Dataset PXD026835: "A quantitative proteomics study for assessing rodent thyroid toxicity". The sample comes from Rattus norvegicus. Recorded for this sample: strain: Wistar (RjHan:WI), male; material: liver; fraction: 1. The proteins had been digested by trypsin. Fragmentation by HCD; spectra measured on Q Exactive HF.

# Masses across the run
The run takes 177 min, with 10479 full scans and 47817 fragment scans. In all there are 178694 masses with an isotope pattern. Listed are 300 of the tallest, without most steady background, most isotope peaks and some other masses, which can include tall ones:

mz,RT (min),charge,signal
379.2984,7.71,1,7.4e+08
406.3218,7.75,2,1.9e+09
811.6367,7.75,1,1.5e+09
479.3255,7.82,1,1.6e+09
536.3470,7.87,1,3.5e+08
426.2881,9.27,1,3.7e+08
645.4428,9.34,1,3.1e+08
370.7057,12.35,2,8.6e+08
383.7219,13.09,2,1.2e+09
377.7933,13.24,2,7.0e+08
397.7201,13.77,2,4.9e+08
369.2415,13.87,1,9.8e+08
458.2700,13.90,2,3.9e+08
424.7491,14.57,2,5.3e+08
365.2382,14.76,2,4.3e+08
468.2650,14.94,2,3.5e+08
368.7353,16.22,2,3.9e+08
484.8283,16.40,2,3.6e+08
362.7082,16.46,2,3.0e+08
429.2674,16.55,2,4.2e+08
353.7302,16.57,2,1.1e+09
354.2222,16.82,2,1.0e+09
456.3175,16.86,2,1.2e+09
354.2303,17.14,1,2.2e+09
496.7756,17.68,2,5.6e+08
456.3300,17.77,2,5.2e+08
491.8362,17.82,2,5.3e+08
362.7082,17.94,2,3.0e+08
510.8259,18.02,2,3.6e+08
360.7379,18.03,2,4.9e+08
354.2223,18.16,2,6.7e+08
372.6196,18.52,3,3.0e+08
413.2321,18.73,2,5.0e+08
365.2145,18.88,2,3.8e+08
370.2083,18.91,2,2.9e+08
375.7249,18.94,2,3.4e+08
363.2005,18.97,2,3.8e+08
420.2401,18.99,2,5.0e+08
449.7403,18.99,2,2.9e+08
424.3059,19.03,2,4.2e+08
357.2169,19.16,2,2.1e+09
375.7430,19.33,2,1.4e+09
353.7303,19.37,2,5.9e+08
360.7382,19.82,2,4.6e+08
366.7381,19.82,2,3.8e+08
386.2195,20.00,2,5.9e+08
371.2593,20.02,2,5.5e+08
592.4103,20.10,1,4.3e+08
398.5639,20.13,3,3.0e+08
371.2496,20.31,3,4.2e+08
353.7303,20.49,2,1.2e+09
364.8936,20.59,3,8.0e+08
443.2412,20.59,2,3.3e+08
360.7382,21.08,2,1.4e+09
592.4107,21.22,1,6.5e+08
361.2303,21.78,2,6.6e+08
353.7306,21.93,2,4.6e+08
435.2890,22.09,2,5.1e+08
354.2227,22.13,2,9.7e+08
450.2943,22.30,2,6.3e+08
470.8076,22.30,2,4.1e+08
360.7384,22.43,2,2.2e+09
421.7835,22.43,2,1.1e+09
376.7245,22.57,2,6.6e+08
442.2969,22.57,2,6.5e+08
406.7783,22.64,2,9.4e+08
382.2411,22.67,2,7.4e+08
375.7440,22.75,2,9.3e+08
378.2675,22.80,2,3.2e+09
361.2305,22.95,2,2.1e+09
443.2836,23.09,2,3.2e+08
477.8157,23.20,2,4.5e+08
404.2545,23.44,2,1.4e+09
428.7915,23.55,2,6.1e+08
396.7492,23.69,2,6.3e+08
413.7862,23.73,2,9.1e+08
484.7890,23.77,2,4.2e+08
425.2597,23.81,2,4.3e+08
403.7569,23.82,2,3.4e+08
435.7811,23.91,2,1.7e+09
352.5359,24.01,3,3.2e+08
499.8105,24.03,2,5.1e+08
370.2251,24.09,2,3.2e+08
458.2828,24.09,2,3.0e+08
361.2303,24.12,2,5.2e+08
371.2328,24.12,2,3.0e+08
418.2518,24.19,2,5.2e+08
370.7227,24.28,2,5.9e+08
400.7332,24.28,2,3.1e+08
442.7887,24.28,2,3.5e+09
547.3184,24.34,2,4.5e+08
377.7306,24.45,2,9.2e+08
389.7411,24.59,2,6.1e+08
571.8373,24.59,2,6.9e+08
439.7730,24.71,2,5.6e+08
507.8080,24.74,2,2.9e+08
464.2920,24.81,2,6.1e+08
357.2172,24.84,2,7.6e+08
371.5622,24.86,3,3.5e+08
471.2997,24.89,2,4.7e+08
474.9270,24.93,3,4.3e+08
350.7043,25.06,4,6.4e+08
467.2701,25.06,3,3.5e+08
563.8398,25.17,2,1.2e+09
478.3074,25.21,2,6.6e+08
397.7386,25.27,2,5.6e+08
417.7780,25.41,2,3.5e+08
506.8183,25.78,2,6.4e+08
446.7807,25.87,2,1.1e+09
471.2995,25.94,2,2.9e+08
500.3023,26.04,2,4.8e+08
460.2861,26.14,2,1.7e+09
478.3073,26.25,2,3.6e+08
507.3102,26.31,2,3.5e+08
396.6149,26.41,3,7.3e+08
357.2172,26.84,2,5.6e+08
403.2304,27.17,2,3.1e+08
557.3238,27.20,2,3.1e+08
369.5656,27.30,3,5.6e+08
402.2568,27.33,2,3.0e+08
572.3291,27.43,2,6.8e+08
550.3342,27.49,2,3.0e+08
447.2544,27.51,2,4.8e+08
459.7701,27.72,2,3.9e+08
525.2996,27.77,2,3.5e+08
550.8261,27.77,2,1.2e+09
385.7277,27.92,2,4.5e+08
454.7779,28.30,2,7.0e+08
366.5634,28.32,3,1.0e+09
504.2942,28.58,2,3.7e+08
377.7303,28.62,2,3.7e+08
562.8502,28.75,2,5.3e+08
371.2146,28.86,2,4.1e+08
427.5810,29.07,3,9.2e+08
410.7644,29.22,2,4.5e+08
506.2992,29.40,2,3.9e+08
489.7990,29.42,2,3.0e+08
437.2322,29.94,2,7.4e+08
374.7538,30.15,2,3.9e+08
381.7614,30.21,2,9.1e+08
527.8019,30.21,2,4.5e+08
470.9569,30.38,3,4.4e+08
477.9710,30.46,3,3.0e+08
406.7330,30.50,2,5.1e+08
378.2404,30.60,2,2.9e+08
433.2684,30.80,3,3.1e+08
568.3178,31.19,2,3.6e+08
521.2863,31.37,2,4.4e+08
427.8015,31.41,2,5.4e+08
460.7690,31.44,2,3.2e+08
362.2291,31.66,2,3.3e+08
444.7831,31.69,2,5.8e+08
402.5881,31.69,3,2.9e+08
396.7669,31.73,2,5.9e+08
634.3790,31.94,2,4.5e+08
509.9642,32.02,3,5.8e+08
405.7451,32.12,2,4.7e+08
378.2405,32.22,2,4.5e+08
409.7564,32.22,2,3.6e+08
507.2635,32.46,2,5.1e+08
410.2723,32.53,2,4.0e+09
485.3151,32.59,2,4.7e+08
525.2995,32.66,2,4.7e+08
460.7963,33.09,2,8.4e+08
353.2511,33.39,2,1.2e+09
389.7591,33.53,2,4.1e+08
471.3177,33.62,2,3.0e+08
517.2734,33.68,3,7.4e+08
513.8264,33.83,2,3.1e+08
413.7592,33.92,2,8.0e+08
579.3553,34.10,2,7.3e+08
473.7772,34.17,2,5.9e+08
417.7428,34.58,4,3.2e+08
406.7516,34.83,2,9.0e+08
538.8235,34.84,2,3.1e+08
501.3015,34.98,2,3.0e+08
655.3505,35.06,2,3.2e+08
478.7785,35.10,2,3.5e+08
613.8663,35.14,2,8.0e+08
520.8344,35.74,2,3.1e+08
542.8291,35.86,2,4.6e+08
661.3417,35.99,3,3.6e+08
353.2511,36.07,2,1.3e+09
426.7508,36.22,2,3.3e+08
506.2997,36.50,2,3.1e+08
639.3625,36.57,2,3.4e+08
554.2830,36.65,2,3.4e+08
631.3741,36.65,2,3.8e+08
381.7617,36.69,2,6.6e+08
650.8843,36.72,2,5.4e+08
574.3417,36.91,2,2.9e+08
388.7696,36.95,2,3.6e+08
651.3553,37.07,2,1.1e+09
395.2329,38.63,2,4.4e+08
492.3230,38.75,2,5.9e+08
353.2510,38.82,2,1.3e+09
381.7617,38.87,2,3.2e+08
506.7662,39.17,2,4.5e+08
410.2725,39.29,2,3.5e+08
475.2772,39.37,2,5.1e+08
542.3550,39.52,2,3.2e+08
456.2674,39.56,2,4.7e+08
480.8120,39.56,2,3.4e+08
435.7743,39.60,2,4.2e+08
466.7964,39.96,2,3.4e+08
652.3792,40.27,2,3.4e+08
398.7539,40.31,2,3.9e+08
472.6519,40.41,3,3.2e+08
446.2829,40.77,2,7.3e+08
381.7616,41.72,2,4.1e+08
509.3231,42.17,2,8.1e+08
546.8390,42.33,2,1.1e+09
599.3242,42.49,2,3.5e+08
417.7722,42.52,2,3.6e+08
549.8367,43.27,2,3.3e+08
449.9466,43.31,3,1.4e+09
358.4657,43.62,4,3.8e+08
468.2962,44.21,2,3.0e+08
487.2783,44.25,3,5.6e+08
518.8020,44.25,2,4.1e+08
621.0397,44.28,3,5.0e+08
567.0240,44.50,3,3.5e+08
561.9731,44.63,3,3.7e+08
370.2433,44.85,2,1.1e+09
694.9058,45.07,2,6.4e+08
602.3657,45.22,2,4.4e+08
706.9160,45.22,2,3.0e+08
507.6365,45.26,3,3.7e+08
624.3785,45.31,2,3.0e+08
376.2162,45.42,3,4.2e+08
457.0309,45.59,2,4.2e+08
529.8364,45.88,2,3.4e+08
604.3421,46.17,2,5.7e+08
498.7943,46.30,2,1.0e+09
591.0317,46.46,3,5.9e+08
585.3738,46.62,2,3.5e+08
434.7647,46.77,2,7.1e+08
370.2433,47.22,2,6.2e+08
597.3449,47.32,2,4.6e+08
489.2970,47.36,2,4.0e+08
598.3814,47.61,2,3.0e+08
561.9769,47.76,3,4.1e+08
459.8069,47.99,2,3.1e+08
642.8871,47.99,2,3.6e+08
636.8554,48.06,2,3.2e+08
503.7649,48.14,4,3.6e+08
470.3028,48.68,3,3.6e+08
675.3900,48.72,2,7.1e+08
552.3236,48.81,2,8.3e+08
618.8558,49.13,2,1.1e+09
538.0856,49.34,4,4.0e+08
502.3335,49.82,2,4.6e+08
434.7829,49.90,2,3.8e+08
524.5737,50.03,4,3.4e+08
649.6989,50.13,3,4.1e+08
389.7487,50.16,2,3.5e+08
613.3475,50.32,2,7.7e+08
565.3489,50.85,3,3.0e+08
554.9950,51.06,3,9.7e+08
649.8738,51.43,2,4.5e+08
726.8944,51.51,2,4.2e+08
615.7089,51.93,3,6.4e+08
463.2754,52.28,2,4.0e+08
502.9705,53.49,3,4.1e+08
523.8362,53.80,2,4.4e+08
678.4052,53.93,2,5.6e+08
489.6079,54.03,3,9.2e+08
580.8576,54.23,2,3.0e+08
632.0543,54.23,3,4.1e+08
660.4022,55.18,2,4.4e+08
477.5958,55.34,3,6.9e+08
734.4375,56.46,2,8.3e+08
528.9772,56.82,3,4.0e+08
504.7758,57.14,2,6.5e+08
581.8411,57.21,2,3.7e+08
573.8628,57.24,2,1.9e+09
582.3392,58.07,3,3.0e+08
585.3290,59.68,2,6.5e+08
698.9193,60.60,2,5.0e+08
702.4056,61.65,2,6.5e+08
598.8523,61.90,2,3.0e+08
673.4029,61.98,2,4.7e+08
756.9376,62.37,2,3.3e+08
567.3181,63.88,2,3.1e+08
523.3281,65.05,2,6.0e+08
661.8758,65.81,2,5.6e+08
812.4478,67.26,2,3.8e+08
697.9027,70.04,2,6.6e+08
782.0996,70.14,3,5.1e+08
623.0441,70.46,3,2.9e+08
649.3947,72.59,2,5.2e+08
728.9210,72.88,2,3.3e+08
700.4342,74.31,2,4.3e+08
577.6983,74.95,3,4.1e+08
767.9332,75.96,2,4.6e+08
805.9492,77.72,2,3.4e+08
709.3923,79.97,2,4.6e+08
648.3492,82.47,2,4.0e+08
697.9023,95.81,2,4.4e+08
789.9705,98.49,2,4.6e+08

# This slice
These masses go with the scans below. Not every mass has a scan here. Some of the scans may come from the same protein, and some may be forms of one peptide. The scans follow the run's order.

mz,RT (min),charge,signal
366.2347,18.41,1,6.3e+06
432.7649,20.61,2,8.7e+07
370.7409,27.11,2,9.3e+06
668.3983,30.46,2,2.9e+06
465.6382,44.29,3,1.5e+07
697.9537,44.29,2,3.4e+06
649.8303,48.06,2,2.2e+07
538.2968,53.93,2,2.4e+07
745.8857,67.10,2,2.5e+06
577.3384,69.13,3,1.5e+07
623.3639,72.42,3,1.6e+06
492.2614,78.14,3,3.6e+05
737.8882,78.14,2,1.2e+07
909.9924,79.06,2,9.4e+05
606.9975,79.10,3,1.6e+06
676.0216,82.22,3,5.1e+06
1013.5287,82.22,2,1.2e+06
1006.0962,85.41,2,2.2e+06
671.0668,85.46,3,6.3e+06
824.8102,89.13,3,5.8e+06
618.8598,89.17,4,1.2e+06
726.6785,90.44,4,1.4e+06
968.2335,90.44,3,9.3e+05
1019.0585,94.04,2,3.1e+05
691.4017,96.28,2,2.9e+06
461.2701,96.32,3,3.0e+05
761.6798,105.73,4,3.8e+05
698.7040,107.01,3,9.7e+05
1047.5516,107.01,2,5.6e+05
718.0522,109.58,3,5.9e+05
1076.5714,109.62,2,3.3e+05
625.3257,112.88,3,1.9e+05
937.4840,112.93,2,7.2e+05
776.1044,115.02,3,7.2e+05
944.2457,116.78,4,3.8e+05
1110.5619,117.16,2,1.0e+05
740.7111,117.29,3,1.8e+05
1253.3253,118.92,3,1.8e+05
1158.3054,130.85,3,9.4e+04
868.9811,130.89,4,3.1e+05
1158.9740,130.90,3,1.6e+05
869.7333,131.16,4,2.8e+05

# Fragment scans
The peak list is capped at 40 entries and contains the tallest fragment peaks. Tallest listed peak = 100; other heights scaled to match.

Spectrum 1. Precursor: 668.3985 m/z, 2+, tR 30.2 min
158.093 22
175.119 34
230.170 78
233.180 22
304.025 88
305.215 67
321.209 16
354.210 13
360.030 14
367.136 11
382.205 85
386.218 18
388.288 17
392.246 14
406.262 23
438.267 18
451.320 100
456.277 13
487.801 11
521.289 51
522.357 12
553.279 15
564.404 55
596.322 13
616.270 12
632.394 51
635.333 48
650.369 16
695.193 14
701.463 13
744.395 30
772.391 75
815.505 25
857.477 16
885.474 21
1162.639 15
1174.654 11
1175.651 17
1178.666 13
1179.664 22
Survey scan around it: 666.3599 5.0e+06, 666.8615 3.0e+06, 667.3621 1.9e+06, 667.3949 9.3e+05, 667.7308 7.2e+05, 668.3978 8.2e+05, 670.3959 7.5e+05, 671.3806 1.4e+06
Candidates, best first:
#1 [+304.2071]-TDHGGIK[+304.2071] (0.85)
Source protein: Phosphatidylinositol 3,4,5-trisphosphate-dependent Rac exchanger 1 protein (Prex1, A0A8I6GLR6)
Ions assigned:
  305.22 whole tag
  367.14 internal DHGG
  406.26 b1
  451.32 y1
  521.29 b2
  564.40 y2
  744.40 a5
  772.39 b5
  815.51 y5
  857.48 a6
  885.47 b6

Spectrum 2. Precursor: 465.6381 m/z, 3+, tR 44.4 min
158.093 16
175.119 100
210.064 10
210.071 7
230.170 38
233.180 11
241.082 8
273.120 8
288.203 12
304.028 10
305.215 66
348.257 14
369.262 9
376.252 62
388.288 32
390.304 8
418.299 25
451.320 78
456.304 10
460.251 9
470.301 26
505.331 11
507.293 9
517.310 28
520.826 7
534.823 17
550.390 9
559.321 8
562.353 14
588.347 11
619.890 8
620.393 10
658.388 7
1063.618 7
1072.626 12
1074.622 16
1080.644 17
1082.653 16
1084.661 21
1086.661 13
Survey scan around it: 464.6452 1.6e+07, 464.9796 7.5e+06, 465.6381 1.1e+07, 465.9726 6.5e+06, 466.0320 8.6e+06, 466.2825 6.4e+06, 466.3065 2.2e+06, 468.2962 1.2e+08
Candidates, best first:
#1 [+304.2071]-K[+304.2071]VVGLDR (0.98)
Source protein: Mitochondrial ornithine transporter 1 (Slc25a15, A0A0G2K309)
Ions assigned:
  158.09 y1-NH3
  175.12 y1
  273.12 y2-NH3
  305.22 whole tag
  369.26 b1++
  460.25 y4
  559.32 y5
  658.39 y6

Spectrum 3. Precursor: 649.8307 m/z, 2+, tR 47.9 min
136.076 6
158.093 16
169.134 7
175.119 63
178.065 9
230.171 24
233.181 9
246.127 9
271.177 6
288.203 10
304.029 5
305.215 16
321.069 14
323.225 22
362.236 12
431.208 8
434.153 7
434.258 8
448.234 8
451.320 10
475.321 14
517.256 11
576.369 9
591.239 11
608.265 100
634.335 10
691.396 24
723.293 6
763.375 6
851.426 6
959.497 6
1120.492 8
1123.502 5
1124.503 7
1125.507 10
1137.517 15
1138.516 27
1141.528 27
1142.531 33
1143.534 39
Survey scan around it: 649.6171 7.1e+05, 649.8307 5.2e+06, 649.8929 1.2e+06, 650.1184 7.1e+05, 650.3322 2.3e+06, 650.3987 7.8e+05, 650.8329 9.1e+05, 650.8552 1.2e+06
Candidates, best first:
#1 [+304.2071]-GLTDC[+57.0215]C[+57.0215]LR (0.99)
Source protein: Mitochondrial ornithine transporter 1 (Slc25a15, A0A0G2K309)
Ions assigned:
  158.09 y1-NH3
  175.12 y1
  271.18 y2-NH3
  288.20 y2
  305.22 whole tag
  321.07 internal C[+57.0215]C[+57.0215]
  362.24 b1
  431.21 y3-NH3
  434.15 internal C[+57.0215]C[+57.0215]L
  448.23 y3
  475.32 b2
  576.37 b3
  591.24 y4-NH3
  608.27 y4
  691.40 b4
  723.29 y5
  851.43 b5

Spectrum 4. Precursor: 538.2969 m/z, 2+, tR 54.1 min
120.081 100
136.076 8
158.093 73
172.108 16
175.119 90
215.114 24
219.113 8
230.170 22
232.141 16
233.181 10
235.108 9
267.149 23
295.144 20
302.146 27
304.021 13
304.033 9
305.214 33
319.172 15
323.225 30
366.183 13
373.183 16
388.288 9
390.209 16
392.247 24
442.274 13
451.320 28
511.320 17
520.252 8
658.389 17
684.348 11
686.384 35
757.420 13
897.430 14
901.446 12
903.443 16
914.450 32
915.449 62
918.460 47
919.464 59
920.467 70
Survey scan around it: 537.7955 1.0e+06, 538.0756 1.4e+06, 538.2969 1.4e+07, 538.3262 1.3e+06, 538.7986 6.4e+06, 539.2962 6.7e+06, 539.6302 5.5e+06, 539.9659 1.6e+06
Candidates, best first:
#1 [+304.2071]-SFFASGR (0.95)
Source protein: Mitochondrial ornithine transporter 1 (Slc25a15, A0A0G2K309)
Ions assigned:
  120.08 immonium F
  158.09 y1-NH3
  175.12 y1
  215.11 y2-NH3
  219.11 internal FA
  232.14 y2
  267.15 internal FF-CO
  295.14 internal FF
  302.15 y3-NH3
  305.21 whole tag
  319.17 y3
  366.18 internal FFA
  373.18 y4-NH3
  390.21 y4
  392.25 b1
  511.32 a2
  520.25 y5-NH3
  658.39 a3
  684.35 y6
  686.38 b3
  757.42 b4

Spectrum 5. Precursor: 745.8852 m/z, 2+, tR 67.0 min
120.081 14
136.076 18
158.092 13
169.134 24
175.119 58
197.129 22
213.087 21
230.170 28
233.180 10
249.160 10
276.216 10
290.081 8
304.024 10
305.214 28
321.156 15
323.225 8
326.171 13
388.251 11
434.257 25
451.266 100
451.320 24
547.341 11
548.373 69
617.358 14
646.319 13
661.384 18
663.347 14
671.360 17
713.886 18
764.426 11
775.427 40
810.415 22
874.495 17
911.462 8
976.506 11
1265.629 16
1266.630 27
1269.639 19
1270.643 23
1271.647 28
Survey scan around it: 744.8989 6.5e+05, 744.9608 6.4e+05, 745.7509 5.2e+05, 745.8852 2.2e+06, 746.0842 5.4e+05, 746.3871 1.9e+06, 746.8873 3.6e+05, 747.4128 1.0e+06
Candidates, best first:
#1 [+304.2071]-M[+15.9949]QTFPDLYR (0.99)
Source protein: Mitochondrial ornithine transporter 1 (Slc25a15, A0A0G2K309)
Ions assigned:
  120.08 immonium F
  136.08 immonium Y
  158.09 y1-NH3
  175.12 y1
  305.21 whole tag
  321.16 y2-NH3
  326.17 internal PDL
  451.27 y3
  617.36 b3-CH4SO
  646.32 y5-NH3
  663.35 y5
  713.89 p-CH4SO++
  764.43 b4-CH4SO
  810.42 y6
  911.46 y7
  976.51 b6-CH4SO

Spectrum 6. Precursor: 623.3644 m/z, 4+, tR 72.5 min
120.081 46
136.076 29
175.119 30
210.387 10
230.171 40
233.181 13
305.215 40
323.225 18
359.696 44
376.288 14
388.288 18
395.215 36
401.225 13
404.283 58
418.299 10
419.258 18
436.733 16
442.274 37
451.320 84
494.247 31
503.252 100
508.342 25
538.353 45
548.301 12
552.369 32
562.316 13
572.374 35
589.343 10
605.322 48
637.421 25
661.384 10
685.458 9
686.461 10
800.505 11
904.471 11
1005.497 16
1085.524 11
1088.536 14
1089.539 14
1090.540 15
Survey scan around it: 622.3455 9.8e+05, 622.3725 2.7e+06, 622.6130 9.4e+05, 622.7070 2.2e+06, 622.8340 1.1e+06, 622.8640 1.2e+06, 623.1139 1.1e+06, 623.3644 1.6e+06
Candidates, best first: unidentified

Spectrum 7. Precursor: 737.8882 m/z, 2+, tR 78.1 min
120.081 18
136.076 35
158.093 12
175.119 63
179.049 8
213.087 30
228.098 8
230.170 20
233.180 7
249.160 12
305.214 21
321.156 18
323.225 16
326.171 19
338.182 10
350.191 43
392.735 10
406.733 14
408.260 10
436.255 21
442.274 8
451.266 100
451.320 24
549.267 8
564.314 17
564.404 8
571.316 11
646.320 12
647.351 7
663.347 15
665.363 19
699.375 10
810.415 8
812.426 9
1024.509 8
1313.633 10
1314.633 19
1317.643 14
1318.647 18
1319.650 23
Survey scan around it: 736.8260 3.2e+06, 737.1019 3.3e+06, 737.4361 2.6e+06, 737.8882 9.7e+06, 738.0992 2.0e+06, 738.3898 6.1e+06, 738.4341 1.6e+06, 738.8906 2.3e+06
Relative to scan 5, this peptide measures about 15.99 Da lighter. Shared peaks include that scan's y1, y3, y5 and y6.
Candidates, best first:
#1 [+304.2071]-MQTFPDLYR (0.99)
Source protein: Mitochondrial ornithine transporter 1 (Slc25a15, A0A0G2K309)
Ions assigned:
  120.08 immonium F
  136.08 immonium Y
  158.09 y1-NH3
  175.12 y1
  213.09 internal PD
  305.21 whole tag
  321.16 y2-NH3
  326.17 internal PDL
  338.18 y2
  408.26 a1
  436.26 b1
  451.27 y3
  549.27 y4-NH3
  564.31 b2
  646.32 y5-NH3
  647.35 b3-H2O
  663.35 y5
  665.36 b3
  810.42 y6
  812.43 b4
  1024.51 b6

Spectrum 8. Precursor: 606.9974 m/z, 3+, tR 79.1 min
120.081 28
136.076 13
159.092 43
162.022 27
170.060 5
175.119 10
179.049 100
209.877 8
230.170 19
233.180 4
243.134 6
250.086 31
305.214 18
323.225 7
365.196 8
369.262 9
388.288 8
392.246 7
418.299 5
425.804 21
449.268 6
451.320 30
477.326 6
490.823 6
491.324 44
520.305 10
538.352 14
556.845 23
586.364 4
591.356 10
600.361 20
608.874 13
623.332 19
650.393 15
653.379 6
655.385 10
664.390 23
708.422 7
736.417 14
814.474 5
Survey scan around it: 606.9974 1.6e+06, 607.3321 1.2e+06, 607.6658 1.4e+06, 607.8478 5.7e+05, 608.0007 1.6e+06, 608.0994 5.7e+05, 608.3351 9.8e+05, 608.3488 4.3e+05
Candidates, best first:
#1 [+304.2071]-K[+304.2071]LMMSQLEAC[+57.0215] (0.99)
Source protein: Mitochondrial ornithine transporter 1 (Slc25a15, A0A0G2K309)
Ions assigned:
  179.05 y1
  243.13 internal LE
  250.09 y2
  305.21 whole tag
  369.26 b1++
  425.80 b2++
  491.32 b3++
  556.85 b4++
  591.36 b5-H2O++
  600.36 b5++
  655.39 b6-H2O++
  664.39 b6++

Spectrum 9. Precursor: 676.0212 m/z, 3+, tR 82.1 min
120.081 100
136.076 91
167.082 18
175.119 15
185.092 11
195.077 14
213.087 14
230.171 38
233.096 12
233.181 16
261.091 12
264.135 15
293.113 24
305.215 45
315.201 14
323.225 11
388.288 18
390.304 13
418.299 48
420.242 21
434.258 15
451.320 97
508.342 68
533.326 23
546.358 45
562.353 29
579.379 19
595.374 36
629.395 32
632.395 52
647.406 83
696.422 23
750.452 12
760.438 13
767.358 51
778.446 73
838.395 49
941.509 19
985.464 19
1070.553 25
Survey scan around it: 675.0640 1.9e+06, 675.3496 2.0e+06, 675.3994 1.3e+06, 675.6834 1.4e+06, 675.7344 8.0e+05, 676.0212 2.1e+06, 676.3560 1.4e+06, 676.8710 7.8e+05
Candidates, best first:
#1 [+304.2071]-LQTMYEMETSGK[+304.2071] (0.99)
Source protein: Mitochondrial ornithine transporter 1 (Slc25a15, A0A0G2K309)
Ions assigned:
  136.08 immonium Y
  233.10 internal TM
  261.09 internal EM
  293.11 internal YE
  305.22 whole tag
  390.30 a1
  418.30 b1
  451.32 y1
  508.34 y2
  546.36 b2
  595.37 y3
  629.40 b3-H2O
  647.41 b3
  696.42 y4
  750.45 a4
  760.44 b4-H2O
  778.45 b4
  941.51 b5
  1070.55 b6

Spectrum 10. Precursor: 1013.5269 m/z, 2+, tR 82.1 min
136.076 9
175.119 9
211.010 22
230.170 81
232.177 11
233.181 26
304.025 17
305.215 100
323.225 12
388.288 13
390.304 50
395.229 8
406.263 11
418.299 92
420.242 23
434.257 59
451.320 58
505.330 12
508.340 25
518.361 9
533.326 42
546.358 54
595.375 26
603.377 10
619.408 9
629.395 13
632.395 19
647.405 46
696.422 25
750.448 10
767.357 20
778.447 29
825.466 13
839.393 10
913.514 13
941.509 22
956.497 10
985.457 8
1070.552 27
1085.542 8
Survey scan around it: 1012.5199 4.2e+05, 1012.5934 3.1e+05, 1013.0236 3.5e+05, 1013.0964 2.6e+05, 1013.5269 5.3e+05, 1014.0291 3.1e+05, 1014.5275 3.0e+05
The same neutral mass as scan 9, in a different charge state and at about the same time. The peaks in common include scan 9's b3, b4, b5, b6, y1, y2, y3 and y4.
Candidates, best first:
#1 [+304.2071]-LQTMYEMETSGK[+304.2071] (0.99)
Source protein: Mitochondrial ornithine transporter 1 (Slc25a15, A0A0G2K309)
Ions assigned:
  136.08 immonium Y
  305.22 whole tag
  390.30 a1
  418.30 b1
  451.32 y1
  508.34 y2
  518.36 a2
  546.36 b2
  595.38 y3
  619.41 a3
  629.40 b3-H2O
  647.41 b3
  696.42 y4
  750.45 a4
  778.45 b4
  825.47 y5
  913.51 a5
  941.51 b5
  956.50 y6
  1070.55 b6
  1085.54 y7

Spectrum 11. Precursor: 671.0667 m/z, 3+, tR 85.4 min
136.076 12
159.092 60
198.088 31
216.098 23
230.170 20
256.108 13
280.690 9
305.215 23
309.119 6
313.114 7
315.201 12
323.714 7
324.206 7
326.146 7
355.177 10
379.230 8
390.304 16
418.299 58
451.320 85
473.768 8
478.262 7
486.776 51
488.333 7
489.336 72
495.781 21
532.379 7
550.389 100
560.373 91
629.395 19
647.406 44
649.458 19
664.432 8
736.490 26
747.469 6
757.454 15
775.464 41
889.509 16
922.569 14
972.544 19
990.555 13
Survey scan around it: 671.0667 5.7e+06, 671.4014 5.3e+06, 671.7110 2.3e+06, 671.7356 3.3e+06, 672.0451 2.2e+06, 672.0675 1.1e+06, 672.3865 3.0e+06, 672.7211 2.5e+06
Candidates, best first:
#1 [+304.2071]-IAASQNTVWSVVK[+304.2071] (0.99)
Source protein: Mitochondrial ornithine transporter 1 (Slc25a15, A0A0G2K309)
Ions assigned:
  159.09 immonium W
  198.09 internal SQ-H2O
  216.10 internal SQ
  305.22 whole tag
  390.30 a1
  418.30 b1
  451.32 y1
  489.34 b2
  532.38 a3
  550.39 y2
  560.37 b3
  629.40 b4-H2O
  647.41 b4
  649.46 y3
  736.49 y4
  747.47 a5
  757.45 b5-H2O
  775.46 b5
  889.51 b6
  922.57 y5
  972.54 b7-H2O
  990.56 b7

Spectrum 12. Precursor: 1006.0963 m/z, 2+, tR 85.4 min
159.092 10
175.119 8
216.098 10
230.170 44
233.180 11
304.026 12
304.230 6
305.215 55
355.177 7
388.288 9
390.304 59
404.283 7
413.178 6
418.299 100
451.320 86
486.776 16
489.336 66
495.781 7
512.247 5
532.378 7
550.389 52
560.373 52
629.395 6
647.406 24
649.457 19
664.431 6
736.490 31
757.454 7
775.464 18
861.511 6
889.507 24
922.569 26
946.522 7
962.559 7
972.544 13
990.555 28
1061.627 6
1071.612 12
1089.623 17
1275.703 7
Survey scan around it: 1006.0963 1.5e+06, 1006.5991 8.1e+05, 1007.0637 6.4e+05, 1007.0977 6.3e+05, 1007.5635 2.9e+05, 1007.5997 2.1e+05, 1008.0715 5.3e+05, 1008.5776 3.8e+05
The same neutral mass as scan 11, in a different charge state and at about the same time. The peaks in common include scan 11's b5, b6, b7, y1, y2, y3, y4 and y5.
Candidates, best first:
#1 [+304.2071]-IAASQNTVWSVVK[+304.2071] (0.99)
Source protein: Mitochondrial ornithine transporter 1 (Slc25a15, A0A0G2K309)
Ions assigned:
  159.09 immonium W
  216.10 internal SQ
  305.22 whole tag
  390.30 a1
  418.30 b1
  451.32 y1
  489.34 b2
  532.38 a3
  550.39 y2
  560.37 b3
  629.40 b4-H2O
  647.41 b4
  649.46 y3
  736.49 y4
  757.45 b5-H2O
  775.46 b5
  861.51 a6
  889.51 b6
  922.57 y5
  962.56 a7
  972.54 b7-H2O
  990.56 b7
  1061.63 a8
  1071.61 b8-H2O
  1089.62 b8
  1275.70 b9

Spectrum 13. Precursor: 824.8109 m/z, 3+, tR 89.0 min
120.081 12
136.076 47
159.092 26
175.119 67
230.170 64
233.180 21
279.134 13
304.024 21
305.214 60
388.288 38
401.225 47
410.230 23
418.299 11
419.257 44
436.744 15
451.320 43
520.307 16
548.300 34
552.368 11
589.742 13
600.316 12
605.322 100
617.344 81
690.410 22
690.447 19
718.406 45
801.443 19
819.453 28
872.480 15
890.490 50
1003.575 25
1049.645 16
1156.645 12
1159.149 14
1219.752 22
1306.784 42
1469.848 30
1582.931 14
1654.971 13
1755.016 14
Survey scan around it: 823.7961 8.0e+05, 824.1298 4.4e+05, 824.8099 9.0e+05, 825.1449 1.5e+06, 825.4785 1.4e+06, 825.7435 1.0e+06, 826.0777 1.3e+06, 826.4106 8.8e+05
Candidates, best first:
#1 [+304.2071]-NEGITALYSGLK[+304.2071]PTMIR (0.99)
Source protein: Mitochondrial ornithine transporter 1 (Slc25a15, A0A0G2K309)
Ions assigned:
  136.08 immonium Y
  175.12 y1
  305.21 whole tag
  419.26 b1
  520.31 a2
  548.30 b2
  600.32 y5-NH3
  605.32 b3
  617.34 y5
  690.41 a4
  690.45 internal SGLK[+304.2071]
  718.41 b4
  801.44 b5-H2O
  819.45 b5
  872.48 b6-H2O
  890.49 b6
  1003.58 b7
  1049.65 y6
  1219.75 y8
  1306.78 y9
  1469.85 y10
  1582.93 y11
  1755.02 y13

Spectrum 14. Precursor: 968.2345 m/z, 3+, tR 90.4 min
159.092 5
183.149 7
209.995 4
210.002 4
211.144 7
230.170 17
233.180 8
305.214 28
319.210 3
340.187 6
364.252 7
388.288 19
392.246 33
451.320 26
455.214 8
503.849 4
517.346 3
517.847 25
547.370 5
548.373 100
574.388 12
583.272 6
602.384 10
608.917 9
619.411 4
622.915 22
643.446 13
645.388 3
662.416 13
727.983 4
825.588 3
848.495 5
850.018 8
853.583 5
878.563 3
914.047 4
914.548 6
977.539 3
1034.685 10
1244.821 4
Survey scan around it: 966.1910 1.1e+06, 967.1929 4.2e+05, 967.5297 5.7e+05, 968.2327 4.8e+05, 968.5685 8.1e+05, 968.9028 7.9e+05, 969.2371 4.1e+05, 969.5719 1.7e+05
Candidates, best first:
#1 [+304.2071]-SPLK[+304.2071]PLPLEDQVEWNPK[+304.2071] (0.99)
Source protein: Lysophosphatidic acid phosphatase type 6 (Acp6, F6Q1U6)
Ions assigned:
  159.09 immonium W
  183.15 internal PL-CO
  211.14 internal PL
  305.21 whole tag
  340.19 internal PLE
  364.25 a1
  392.25 b1
  451.32 y1
  455.21 internal PLED
  517.85 b4++
  548.37 y2
  574.39 a3
  583.27 internal PLEDQ
  602.38 b3
  622.92 b6++
  643.45 internal PLK[+304.2071]
  645.39 y3-NH3
  662.42 y3
  727.98 b8++
  848.50 y4
  850.02 b10++
  853.58 internal PLK[+304.2071]PL
  914.05 b11++
  914.55 b11++ isotope
  977.54 y5
  1034.69 b4
  1244.82 b6

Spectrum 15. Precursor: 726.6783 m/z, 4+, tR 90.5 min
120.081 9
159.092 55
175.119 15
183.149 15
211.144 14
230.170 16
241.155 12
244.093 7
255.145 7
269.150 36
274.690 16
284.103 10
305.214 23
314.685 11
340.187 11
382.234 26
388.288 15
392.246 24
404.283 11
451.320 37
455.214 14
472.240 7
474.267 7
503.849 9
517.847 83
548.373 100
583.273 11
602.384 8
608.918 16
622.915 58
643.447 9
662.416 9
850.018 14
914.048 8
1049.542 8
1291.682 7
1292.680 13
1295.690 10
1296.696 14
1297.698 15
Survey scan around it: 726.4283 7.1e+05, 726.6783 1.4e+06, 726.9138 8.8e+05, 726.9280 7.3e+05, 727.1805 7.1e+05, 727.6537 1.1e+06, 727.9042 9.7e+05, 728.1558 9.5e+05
Candidates, best first:
#1 [+304.2071]-SPLK[+304.2071]PLPLEDQVEWNPK[+304.2071] picked at isotope +1 (0.99)
Source protein: Lysophosphatidic acid phosphatase type 6 (Acp6, F6Q1U6)
Ions assigned:
  159.09 immonium W
  183.15 internal PL-CO
  211.14 internal PL
  244.09 internal DQ
  274.69 y2++
  305.21 whole tag
  340.19 internal PLE
  392.25 b1
  451.32 y1
  455.21 internal PLED
  517.85 b4++
  548.37 y2
  583.27 internal PLEDQ
  602.38 b3
  622.92 b6++
  643.45 internal PLK[+304.2071]
  662.42 y3
  850.02 b10++
  914.05 b11++

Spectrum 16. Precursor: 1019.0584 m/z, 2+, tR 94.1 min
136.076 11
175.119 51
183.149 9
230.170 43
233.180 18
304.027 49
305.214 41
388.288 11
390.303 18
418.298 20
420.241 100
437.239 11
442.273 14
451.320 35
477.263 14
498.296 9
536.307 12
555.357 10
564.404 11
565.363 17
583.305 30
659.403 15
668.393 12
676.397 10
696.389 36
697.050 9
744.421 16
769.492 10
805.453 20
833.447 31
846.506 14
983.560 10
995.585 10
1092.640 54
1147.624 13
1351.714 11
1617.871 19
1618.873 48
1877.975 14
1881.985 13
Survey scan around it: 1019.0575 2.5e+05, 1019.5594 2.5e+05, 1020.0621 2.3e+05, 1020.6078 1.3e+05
Candidates, best first:
#1 [+304.2071]-DGPLGFYHGLSSTLLR (0.90)
Source protein: Mitochondrial ornithine transporter 1 (Slc25a15, A0A0G2K309)
Ions assigned:
  136.08 immonium Y
  175.12 y1
  305.21 whole tag
  420.24 b1
  477.26 b2
  676.40 y6
  744.42 b5
  846.51 y8
  983.56 y9
  1617.87 y15

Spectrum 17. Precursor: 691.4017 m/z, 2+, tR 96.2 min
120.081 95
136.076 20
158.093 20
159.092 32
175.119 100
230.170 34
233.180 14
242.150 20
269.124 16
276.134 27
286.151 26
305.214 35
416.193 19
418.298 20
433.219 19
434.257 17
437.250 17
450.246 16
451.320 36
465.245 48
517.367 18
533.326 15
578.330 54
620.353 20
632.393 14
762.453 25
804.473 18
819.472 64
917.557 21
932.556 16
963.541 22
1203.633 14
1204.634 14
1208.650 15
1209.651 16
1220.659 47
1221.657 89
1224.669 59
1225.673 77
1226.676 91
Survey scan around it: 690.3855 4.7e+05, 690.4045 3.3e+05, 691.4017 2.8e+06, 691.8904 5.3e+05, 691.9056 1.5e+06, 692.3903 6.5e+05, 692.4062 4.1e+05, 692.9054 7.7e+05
Candidates, best first:
#1 [+304.2071]-C[+57.0215]LLAGLFQR (0.99)
Source protein: Lysophosphatidic acid phosphatase type 6 (Acp6, F6Q1U6)
Ions assigned:
  120.08 immonium F
  158.09 y1-NH3
  175.12 y1
  242.15 internal LAG
  276.13 internal FQ
  286.15 y2-NH3
  305.21 whole tag
  433.22 y3-NH3
  437.25 a1
  450.25 y3
  465.25 b1
  578.33 b2
  620.35 y5
  762.45 b4
  804.47 y7
  819.47 b5
  917.56 y8
  932.56 b6

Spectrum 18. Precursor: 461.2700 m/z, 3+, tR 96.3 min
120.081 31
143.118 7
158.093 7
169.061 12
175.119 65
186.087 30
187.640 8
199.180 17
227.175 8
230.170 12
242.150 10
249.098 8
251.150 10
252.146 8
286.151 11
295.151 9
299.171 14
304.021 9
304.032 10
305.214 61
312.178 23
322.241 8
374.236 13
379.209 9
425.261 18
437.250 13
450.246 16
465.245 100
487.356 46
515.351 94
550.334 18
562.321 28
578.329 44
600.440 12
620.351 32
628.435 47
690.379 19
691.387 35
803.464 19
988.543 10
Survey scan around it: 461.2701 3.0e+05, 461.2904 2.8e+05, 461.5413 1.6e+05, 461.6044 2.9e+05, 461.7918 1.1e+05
Same neutral mass as scan 17, in a different charge state and at about the same time. The peaks in common include scan 17's b1, b2, y1, y3 and y5.
Candidates, best first:
#1 [+304.2071]-C[+57.0215]LLAGLFQR (0.99)
Source protein: Lysophosphatidic acid phosphatase type 6 (Acp6, F6Q1U6)
Ions assigned:
  120.08 immonium F
  158.09 y1-NH3
  175.12 y1
  242.15 internal LAG
  286.15 y2-NH3
  305.21 whole tag
  437.25 a1
  450.25 y3
  465.25 b1
  550.33 a2
  578.33 b2
  620.35 y5
  691.39 y6

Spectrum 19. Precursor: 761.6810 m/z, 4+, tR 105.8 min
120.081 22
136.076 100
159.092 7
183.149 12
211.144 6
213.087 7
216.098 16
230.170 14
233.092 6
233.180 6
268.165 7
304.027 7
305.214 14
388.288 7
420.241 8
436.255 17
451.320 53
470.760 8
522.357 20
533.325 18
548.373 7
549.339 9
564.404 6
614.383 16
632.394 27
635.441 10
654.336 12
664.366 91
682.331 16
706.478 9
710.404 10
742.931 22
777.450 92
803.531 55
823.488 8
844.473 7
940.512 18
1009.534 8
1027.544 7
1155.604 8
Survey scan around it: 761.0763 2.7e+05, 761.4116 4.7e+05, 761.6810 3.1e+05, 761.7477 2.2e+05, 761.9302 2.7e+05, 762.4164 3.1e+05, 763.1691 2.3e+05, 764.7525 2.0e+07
Candidates, best first: no reliable match

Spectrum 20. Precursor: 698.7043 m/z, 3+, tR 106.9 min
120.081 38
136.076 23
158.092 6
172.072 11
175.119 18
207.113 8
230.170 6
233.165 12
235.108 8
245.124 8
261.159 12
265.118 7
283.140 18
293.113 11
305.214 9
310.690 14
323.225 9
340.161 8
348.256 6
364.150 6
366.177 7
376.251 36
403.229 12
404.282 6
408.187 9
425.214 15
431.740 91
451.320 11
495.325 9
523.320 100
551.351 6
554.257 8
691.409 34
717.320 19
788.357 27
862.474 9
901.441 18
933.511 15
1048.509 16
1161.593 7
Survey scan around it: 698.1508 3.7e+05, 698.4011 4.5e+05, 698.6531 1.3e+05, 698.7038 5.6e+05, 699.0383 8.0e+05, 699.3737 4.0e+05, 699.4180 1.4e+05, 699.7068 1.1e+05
Candidates, best first:
#1 [+304.2071]-AFPANGALFLAYEYSR (0.99)
Source protein: Mitochondrial ornithine transporter 1 (Slc25a15, A0A0G2K309)
Ions assigned:
  120.08 immonium F
  136.08 immonium Y
  158.09 y1-NH3
  172.07 internal NG
  175.12 y1
  207.11 internal AY-CO
  233.17 internal LF-CO
  235.11 internal AY
  245.12 y2-NH3
  261.16 internal LF
  265.12 internal YE-CO
  283.14 internal PAN
  293.11 internal YE
  305.21 whole tag
  340.16 internal PANG
  348.26 a1
  364.15 internal AYE
  376.25 b1
  408.19 y3-NH3
  425.21 y3
  495.33 a2
  523.32 b2
  554.26 y4
  691.41 b4
  717.32 y5
  788.36 y6
  862.47 b6
  901.44 y7
  933.51 b7
  1048.51 y8
  1161.59 y9

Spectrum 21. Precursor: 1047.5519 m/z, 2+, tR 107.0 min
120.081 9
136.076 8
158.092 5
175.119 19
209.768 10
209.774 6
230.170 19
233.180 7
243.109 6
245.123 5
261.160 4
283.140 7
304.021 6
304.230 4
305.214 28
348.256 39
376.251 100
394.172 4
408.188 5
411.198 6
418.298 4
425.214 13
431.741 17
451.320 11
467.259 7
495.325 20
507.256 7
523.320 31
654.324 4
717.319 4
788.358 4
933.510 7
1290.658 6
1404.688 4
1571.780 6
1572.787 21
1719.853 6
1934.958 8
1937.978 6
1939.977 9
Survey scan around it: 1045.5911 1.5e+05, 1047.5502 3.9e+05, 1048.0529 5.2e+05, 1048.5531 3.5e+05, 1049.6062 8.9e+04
The same neutral mass as scan 20, at another charge and at about the same time. Recurring here: scan 20's b1, b2, b7, y1, y3, y5 and y6.
Candidates, best first:
#1 [+304.2071]-AFPANGALFLAYEYSR (0.90)
Source protein: Mitochondrial ornithine transporter 1 (Slc25a15, A0A0G2K309)
Ions assigned:
  120.08 immonium F
  136.08 immonium Y
  158.09 y1-NH3
  175.12 y1
  243.11 internal ANG
  245.12 y2-NH3
  261.16 internal LF
  283.14 internal PAN
  305.21 whole tag
  348.26 a1
  376.25 b1
  408.19 y3-NH3
  411.20 internal PANGA
  425.21 y3
  495.33 a2
  523.32 b2
  717.32 y5
  788.36 y6
  933.51 b7
  1571.78 y14

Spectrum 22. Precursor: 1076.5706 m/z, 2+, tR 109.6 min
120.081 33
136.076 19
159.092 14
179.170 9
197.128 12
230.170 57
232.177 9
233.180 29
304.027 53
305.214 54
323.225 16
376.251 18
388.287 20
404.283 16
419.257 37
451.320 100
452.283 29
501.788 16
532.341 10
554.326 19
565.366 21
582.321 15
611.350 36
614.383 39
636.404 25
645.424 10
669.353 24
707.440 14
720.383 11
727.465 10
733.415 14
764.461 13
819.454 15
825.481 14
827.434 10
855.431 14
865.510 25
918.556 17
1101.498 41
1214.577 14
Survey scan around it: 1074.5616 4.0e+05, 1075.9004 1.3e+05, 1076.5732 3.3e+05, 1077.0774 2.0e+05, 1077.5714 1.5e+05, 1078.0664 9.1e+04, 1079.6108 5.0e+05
Candidates, best first:
#1 [+304.2071]-NYSWMDIITIC[+57.0215]K[+304.2071] (0.90)
Source protein: Acireductone dioxygenase (Adi1, Q562C9)
Ions assigned:
  136.08 immonium Y
  159.09 immonium W
  305.21 whole tag
  419.26 b1
  451.32 y1
  554.33 a2
  582.32 b2
  611.35 y2
  669.35 b3
  825.48 y4
  827.43 a4
  855.43 b4
  1101.50 b6
  1214.58 b7

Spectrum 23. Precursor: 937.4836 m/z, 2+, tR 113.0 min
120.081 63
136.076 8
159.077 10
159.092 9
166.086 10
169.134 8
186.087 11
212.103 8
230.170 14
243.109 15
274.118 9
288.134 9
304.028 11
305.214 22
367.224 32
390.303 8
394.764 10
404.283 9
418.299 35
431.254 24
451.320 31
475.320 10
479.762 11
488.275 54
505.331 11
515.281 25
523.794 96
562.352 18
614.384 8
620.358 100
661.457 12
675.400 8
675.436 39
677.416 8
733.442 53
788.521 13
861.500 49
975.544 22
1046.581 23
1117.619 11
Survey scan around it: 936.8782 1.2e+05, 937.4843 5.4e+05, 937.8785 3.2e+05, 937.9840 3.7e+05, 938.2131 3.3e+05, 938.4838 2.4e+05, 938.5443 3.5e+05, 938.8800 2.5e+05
Candidates, best first:
#1 [+304.2071]-LSDLQNAAAGSFASAF (0.99)
Source protein: Mitochondrial ornithine transporter 1 (Slc25a15, A0A0G2K309)
Ions assigned:
  120.08 immonium F
  159.08 internal AS
  166.09 y1
  186.09 internal NA
  243.11 internal QN
  305.21 whole tag
  390.30 a1
  418.30 b1
  505.33 b2
  620.36 b3
  733.44 b4
  861.50 b5
  975.54 b6
  1046.58 b7
  1117.62 b8

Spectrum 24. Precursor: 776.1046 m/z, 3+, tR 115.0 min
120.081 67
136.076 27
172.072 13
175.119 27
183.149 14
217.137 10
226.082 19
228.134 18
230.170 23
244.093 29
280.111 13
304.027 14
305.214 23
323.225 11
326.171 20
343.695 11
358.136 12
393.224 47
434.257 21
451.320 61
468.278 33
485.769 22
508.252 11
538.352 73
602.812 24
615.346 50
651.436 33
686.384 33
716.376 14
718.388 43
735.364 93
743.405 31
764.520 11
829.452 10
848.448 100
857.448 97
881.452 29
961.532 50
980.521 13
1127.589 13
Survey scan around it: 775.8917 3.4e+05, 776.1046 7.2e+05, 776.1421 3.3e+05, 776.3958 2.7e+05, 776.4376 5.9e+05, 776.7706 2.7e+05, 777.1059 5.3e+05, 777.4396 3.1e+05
Candidates, best first:
#1 [+304.2071]-EWDLLNENIMLLSK[+304.2071] (0.99)
Source protein: 26S proteasome non-ATPase regulatory subunit 12 (Psmd12, Q5XIC6)
Ions assigned:
  305.21 whole tag
  358.14 internal NEN
  434.26 b1
  451.32 y1
  538.35 y2
  651.44 y3
  735.36 b3
  764.52 y4
  848.45 b4
  961.53 b5

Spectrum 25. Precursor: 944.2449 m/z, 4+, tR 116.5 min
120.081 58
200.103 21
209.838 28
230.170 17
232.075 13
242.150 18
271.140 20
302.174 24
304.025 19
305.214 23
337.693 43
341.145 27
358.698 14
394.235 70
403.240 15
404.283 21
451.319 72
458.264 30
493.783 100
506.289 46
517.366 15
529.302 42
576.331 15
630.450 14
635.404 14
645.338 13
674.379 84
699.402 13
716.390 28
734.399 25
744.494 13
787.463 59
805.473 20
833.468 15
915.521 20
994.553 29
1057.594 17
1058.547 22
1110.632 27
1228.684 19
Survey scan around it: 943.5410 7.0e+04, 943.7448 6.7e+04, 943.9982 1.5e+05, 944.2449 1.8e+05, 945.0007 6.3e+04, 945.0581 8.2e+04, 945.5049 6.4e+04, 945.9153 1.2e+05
Candidates, best first:
#1 [+304.2071]-SNPAIQAAIDLTAGAAGGTAC[+57.0215]VLTGQPFDTM[+15.9949]K[+304.2071] picked at isotope +2 (0.90)
Source protein: Mitochondrial ornithine transporter 1 (Slc25a15, A0A0G2K309)
Ions assigned:
  120.08 immonium F
  200.10 internal AGA
  271.14 internal QAA
  305.21 whole tag
  451.32 y1
  506.29 b2
  635.40 y3-CH4SO
  674.38 b4
  699.40 y3
  787.46 b5
  915.52 b6
  994.55 y6-CH4SO
  1057.59 b8
  1058.55 y6

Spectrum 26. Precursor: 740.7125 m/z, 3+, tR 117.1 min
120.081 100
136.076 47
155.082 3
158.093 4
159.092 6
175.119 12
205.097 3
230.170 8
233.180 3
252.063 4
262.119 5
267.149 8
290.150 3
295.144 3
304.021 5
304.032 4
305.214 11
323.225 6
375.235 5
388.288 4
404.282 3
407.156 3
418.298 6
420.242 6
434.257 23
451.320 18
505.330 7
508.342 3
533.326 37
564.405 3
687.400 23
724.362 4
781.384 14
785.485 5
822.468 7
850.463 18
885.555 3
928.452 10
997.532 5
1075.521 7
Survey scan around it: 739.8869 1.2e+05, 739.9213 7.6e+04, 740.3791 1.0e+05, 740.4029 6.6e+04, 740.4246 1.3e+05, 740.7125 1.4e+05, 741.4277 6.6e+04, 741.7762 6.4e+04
Candidates, best first:
#1 [+304.2071]-EVPGYFFFFGGYELSR picked at isotope +1 (0.99)
Source protein: Mitochondrial ornithine transporter 1 (Slc25a15, A0A0G2K309)
Ions assigned:
  120.08 immonium F
  136.08 immonium Y
  155.08 internal PG
  158.09 y1-NH3
  175.12 y1
  205.10 internal FG
  262.12 internal FGG
  267.15 internal FF-CO
  295.14 internal FF
  305.21 whole tag
  375.24 y3
  407.16 internal GGYE
  434.26 b1
  505.33 a2
  533.33 b2
  687.40 b4
  724.36 y6
  781.38 y7
  822.47 a5
  850.46 b5
  928.45 y8
  997.53 b6
  1075.52 y9

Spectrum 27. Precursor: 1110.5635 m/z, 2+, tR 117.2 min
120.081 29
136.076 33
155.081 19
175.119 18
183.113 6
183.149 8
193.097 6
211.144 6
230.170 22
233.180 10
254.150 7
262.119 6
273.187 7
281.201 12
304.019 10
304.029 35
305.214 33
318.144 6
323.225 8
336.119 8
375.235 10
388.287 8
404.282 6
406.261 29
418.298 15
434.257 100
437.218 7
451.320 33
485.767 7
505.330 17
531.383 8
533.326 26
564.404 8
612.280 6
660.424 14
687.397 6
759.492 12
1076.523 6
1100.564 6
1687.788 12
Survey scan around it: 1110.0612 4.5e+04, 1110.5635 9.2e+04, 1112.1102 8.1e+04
Candidates, best first:
#1 [+304.2071]-EVPGYFFFFGGYELSR picked at isotope +1 (0.75)
Source protein: Mitochondrial ornithine transporter 1 (Slc25a15, A0A0G2K309), if the peptide is right
Ions assigned:
  120.08 immonium F
  136.08 immonium Y
  155.08 internal PG
  175.12 y1
  254.15 internal VPG
  262.12 internal FGG
  305.21 whole tag
  318.14 internal PGY
  375.24 y3
  406.26 a1
  434.26 b1
  505.33 a2
  533.33 b2
  612.28 internal PGYFF
  687.40 b4

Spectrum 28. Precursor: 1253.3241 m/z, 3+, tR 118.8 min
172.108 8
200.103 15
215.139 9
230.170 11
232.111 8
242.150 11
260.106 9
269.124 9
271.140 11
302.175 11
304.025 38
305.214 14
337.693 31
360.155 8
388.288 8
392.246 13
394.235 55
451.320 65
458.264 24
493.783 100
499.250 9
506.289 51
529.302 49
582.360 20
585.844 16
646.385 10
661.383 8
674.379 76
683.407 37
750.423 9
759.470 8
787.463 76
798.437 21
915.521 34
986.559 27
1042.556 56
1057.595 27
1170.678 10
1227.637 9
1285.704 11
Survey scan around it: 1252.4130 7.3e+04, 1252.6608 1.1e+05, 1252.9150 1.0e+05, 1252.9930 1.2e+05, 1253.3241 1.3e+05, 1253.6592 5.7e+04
Candidates, best first:
#1 [+304.2071]-SNPAIQAAIDLTAGAAGGTAC[+57.0215]VLTGQPFDTMK[+304.2071] picked at isotope +2 (0.90)
Source protein: Mitochondrial ornithine transporter 1 (Slc25a15, A0A0G2K309)
Ions assigned:
  172.11 internal QA-CO
  200.10 internal QA
  215.14 internal LT
  232.11 internal C[+57.0215]V-CO
  242.15 internal IQ
  260.11 internal C[+57.0215]V
  271.14 internal QAA
  305.21 whole tag
  360.16 internal PFD
  392.25 b1
  451.32 y1
  506.29 b2
  582.36 y2
  646.39 a4
  674.38 b4
  683.41 y3
  759.47 a5
  787.46 b5
  798.44 y4
  915.52 b6
  986.56 b7
  1042.56 y6
  1057.60 b8
  1170.68 b9
  1227.64 y8
  1285.70 b10

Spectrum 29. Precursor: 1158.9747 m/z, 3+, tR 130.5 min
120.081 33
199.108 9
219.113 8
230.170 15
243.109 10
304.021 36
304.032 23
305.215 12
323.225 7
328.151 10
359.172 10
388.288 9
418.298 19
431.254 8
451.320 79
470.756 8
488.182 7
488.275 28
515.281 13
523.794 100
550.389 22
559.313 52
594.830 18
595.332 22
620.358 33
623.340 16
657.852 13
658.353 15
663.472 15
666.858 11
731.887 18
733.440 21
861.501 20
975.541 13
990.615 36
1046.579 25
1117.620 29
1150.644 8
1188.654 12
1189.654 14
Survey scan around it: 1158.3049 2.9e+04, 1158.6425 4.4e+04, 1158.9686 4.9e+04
Candidates, best first:
#1 [+304.2071]-LSDLQNAAAGSFASAFAALVLC[+57.0215]PTELVK[+304.2071] picked at isotope +2 (0.90)
Source protein: Mitochondrial ornithine transporter 1 (Slc25a15, A0A0G2K309)
Ions assigned:
  120.08 immonium F
  199.11 internal PT
  219.11 internal FA
  243.11 internal QN
  305.22 whole tag
  328.15 internal PTE
  418.30 b1
  451.32 y1
  488.18 internal C[+57.0215]PTE
  550.39 y2
  620.36 b3
  663.47 y3
  733.44 b4
  861.50 b5
  975.54 b6
  990.62 y6
  1046.58 b7
  1117.62 b8
  1150.64 y7
  1188.65 b9
  1189.65 b9 isotope

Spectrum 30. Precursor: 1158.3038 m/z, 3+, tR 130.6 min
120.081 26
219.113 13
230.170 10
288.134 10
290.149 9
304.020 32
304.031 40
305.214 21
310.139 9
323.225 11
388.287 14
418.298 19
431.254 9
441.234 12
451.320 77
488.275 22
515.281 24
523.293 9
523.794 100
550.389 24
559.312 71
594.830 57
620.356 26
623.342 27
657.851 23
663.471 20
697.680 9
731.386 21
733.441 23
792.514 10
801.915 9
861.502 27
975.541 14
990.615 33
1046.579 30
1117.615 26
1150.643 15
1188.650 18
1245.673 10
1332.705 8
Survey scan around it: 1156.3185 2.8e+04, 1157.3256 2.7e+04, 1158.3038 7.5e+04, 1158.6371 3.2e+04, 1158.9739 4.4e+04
Against scan 23, this peptide measures about 1598.94 Da heavier. Shared peaks include that scan's b1, b3, b4, b5, b6, b7 and b8.
Candidates, best first:
#1 [+304.2071]-LSDLQNAAAGSFASAFAALVLC[+57.0215]PTELVK[+304.2071] (0.99)
Source protein: Mitochondrial ornithine transporter 1 (Slc25a15, A0A0G2K309)
Ions assigned:
  120.08 immonium F
  219.11 internal FA
  290.15 internal AFA
  305.21 whole tag
  418.30 b1
  441.23 internal PTEL
  451.32 y1
  550.39 y2
  620.36 b3
  663.47 y3
  733.44 b4
  792.51 y4
  861.50 b5
  975.54 b6
  990.62 y6
  1046.58 b7
  1117.62 b8
  1150.64 y7
  1188.65 b9
  1245.67 b10
  1332.71 b11

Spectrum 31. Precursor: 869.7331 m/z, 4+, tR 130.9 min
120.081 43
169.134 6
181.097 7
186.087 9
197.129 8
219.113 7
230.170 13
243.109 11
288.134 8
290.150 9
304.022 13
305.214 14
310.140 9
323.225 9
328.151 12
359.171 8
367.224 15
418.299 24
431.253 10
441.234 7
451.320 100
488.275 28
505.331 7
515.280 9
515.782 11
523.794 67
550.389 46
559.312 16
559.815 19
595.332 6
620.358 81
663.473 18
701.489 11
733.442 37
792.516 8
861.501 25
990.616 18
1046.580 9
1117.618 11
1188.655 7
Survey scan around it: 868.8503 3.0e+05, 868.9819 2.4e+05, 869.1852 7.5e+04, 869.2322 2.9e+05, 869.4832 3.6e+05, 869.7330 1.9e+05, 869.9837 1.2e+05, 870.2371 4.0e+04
Candidates, best first:
#1 [+304.2071]-LSDLQNAAAGSFASAFAALVLC[+57.0215]PTELVK[+304.2071] picked at isotope +3 (0.90)
Source protein: Mitochondrial ornithine transporter 1 (Slc25a15, A0A0G2K309)
Ions assigned:
  120.08 immonium F
  186.09 internal NA
  219.11 internal FA
  243.11 internal QN
  290.15 internal AFA
  305.21 whole tag
  310.14 internal PTE-H2O
  328.15 internal PTE
  418.30 b1
  441.23 internal PTEL
  451.32 y1
  505.33 b2
  550.39 y2
  620.36 b3
  663.47 y3
  733.44 b4
  792.52 y4
  861.50 b5
  990.62 y6
  1046.58 b7
  1117.62 b8
  1188.66 b9

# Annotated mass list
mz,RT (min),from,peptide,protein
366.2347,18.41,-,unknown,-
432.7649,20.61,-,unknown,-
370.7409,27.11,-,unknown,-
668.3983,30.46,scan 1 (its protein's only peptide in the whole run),[+304.2071]-TDHGGIK[+304.2071],Prex1 (rests on one peptide)
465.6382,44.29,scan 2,[+304.2071]-K[+304.2071]VVGLDR,Slc25a15
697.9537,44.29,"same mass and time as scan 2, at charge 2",[+304.2071]-K[+304.2071]VVGLDR,Slc25a15
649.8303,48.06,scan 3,[+304.2071]-GLTDC[+57.0215]C[+57.0215]LR,Slc25a15
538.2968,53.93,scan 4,[+304.2071]-SFFASGR,Slc25a15
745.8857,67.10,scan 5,[+304.2071]-M[+15.9949]QTFPDLYR,Slc25a15
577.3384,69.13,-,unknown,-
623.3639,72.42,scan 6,unknown,-
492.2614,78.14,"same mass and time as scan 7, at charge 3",[+304.2071]-MQTFPDLYR,Slc25a15
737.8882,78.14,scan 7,[+304.2071]-MQTFPDLYR,Slc25a15
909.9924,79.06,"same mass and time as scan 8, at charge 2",[+304.2071]-K[+304.2071]LMMSQLEAC[+57.0215],Slc25a15
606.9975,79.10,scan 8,[+304.2071]-K[+304.2071]LMMSQLEAC[+57.0215],Slc25a15
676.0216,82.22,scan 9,[+304.2071]-LQTMYEMETSGK[+304.2071],Slc25a15
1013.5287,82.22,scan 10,[+304.2071]-LQTMYEMETSGK[+304.2071],Slc25a15
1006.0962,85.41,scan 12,[+304.2071]-IAASQNTVWSVVK[+304.2071],Slc25a15
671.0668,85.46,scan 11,[+304.2071]-IAASQNTVWSVVK[+304.2071],Slc25a15
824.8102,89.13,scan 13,[+304.2071]-NEGITALYSGLK[+304.2071]PTMIR,Slc25a15
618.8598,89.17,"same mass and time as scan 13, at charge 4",[+304.2071]-NEGITALYSGLK[+304.2071]PTMIR,Slc25a15
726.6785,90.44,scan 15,[+304.2071]-SPLK[+304.2071]PLPLEDQVEWNPK[+304.2071] picked at isotope +1,Acp6
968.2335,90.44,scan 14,[+304.2071]-SPLK[+304.2071]PLPLEDQVEWNPK[+304.2071],Acp6
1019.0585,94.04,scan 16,[+304.2071]-DGPLGFYHGLSSTLLR,Slc25a15
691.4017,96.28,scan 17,[+304.2071]-C[+57.0215]LLAGLFQR,Acp6
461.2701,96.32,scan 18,[+304.2071]-C[+57.0215]LLAGLFQR,Acp6
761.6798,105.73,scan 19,unknown,-
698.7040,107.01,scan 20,[+304.2071]-AFPANGALFLAYEYSR,Slc25a15
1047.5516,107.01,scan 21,[+304.2071]-AFPANGALFLAYEYSR,Slc25a15
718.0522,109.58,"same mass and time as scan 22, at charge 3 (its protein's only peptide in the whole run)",[+304.2071]-NYSWMDIITIC[+57.0215]K[+304.2071],Adi1 (rests on one peptide)
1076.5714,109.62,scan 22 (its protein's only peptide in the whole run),[+304.2071]-NYSWMDIITIC[+57.0215]K[+304.2071],Adi1 (rests on one peptide)
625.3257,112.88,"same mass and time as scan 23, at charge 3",[+304.2071]-LSDLQNAAAGSFASAF,Slc25a15
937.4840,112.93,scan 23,[+304.2071]-LSDLQNAAAGSFASAF,Slc25a15
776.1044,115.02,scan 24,[+304.2071]-EWDLLNENIMLLSK[+304.2071],Psmd12
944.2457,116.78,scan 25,[+304.2071]-SNPAIQAAIDLTAGAAGGTAC[+57.0215]VLTGQPFDTM[+15.9949]K[+304.2071] picked at isotope +2,Slc25a15
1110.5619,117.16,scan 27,[+304.2071]-EVPGYFFFFGGYELSR picked at isotope +1 (uncertain),"Slc25a15, if the peptide is right"
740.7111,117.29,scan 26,[+304.2071]-EVPGYFFFFGGYELSR picked at isotope +1,Slc25a15
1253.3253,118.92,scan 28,[+304.2071]-SNPAIQAAIDLTAGAAGGTAC[+57.0215]VLTGQPFDTMK[+304.2071] picked at isotope +2,Slc25a15
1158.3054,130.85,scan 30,[+304.2071]-LSDLQNAAAGSFASAFAALVLC[+57.0215]PTELVK[+304.2071],Slc25a15
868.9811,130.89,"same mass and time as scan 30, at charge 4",[+304.2071]-LSDLQNAAAGSFASAFAALVLC[+57.0215]PTELVK[+304.2071],Slc25a15
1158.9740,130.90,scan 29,[+304.2071]-LSDLQNAAAGSFASAFAALVLC[+57.0215]PTELVK[+304.2071] picked at isotope +2,Slc25a15
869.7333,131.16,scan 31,[+304.2071]-LSDLQNAAAGSFASAFAALVLC[+57.0215]PTELVK[+304.2071] picked at isotope +3,Slc25a15

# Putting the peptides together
- Scans 2, 3, 4, 5, 7, 8, 9, 10, 11, 12, 13, 16, 20, 21, 23, 25, 26, 28, 29, 30 and 31: 14 peptides of Mitochondrial ornithine transporter 1 (Slc25a15, A0A0G2K309). These scans cover residues 3-34, 37-53, 94-100, 104-131, 134-158, 164-202 and 259-301 of its 301 residues. Scan 27 may belong here too.
- Scans 14, 15, 17 and 18: 2 peptides of Lysophosphatidic acid phosphatase type 6 (Acp6, F6Q1U6). These scans cover residues 51-67 and 163-171 of its 413 residues.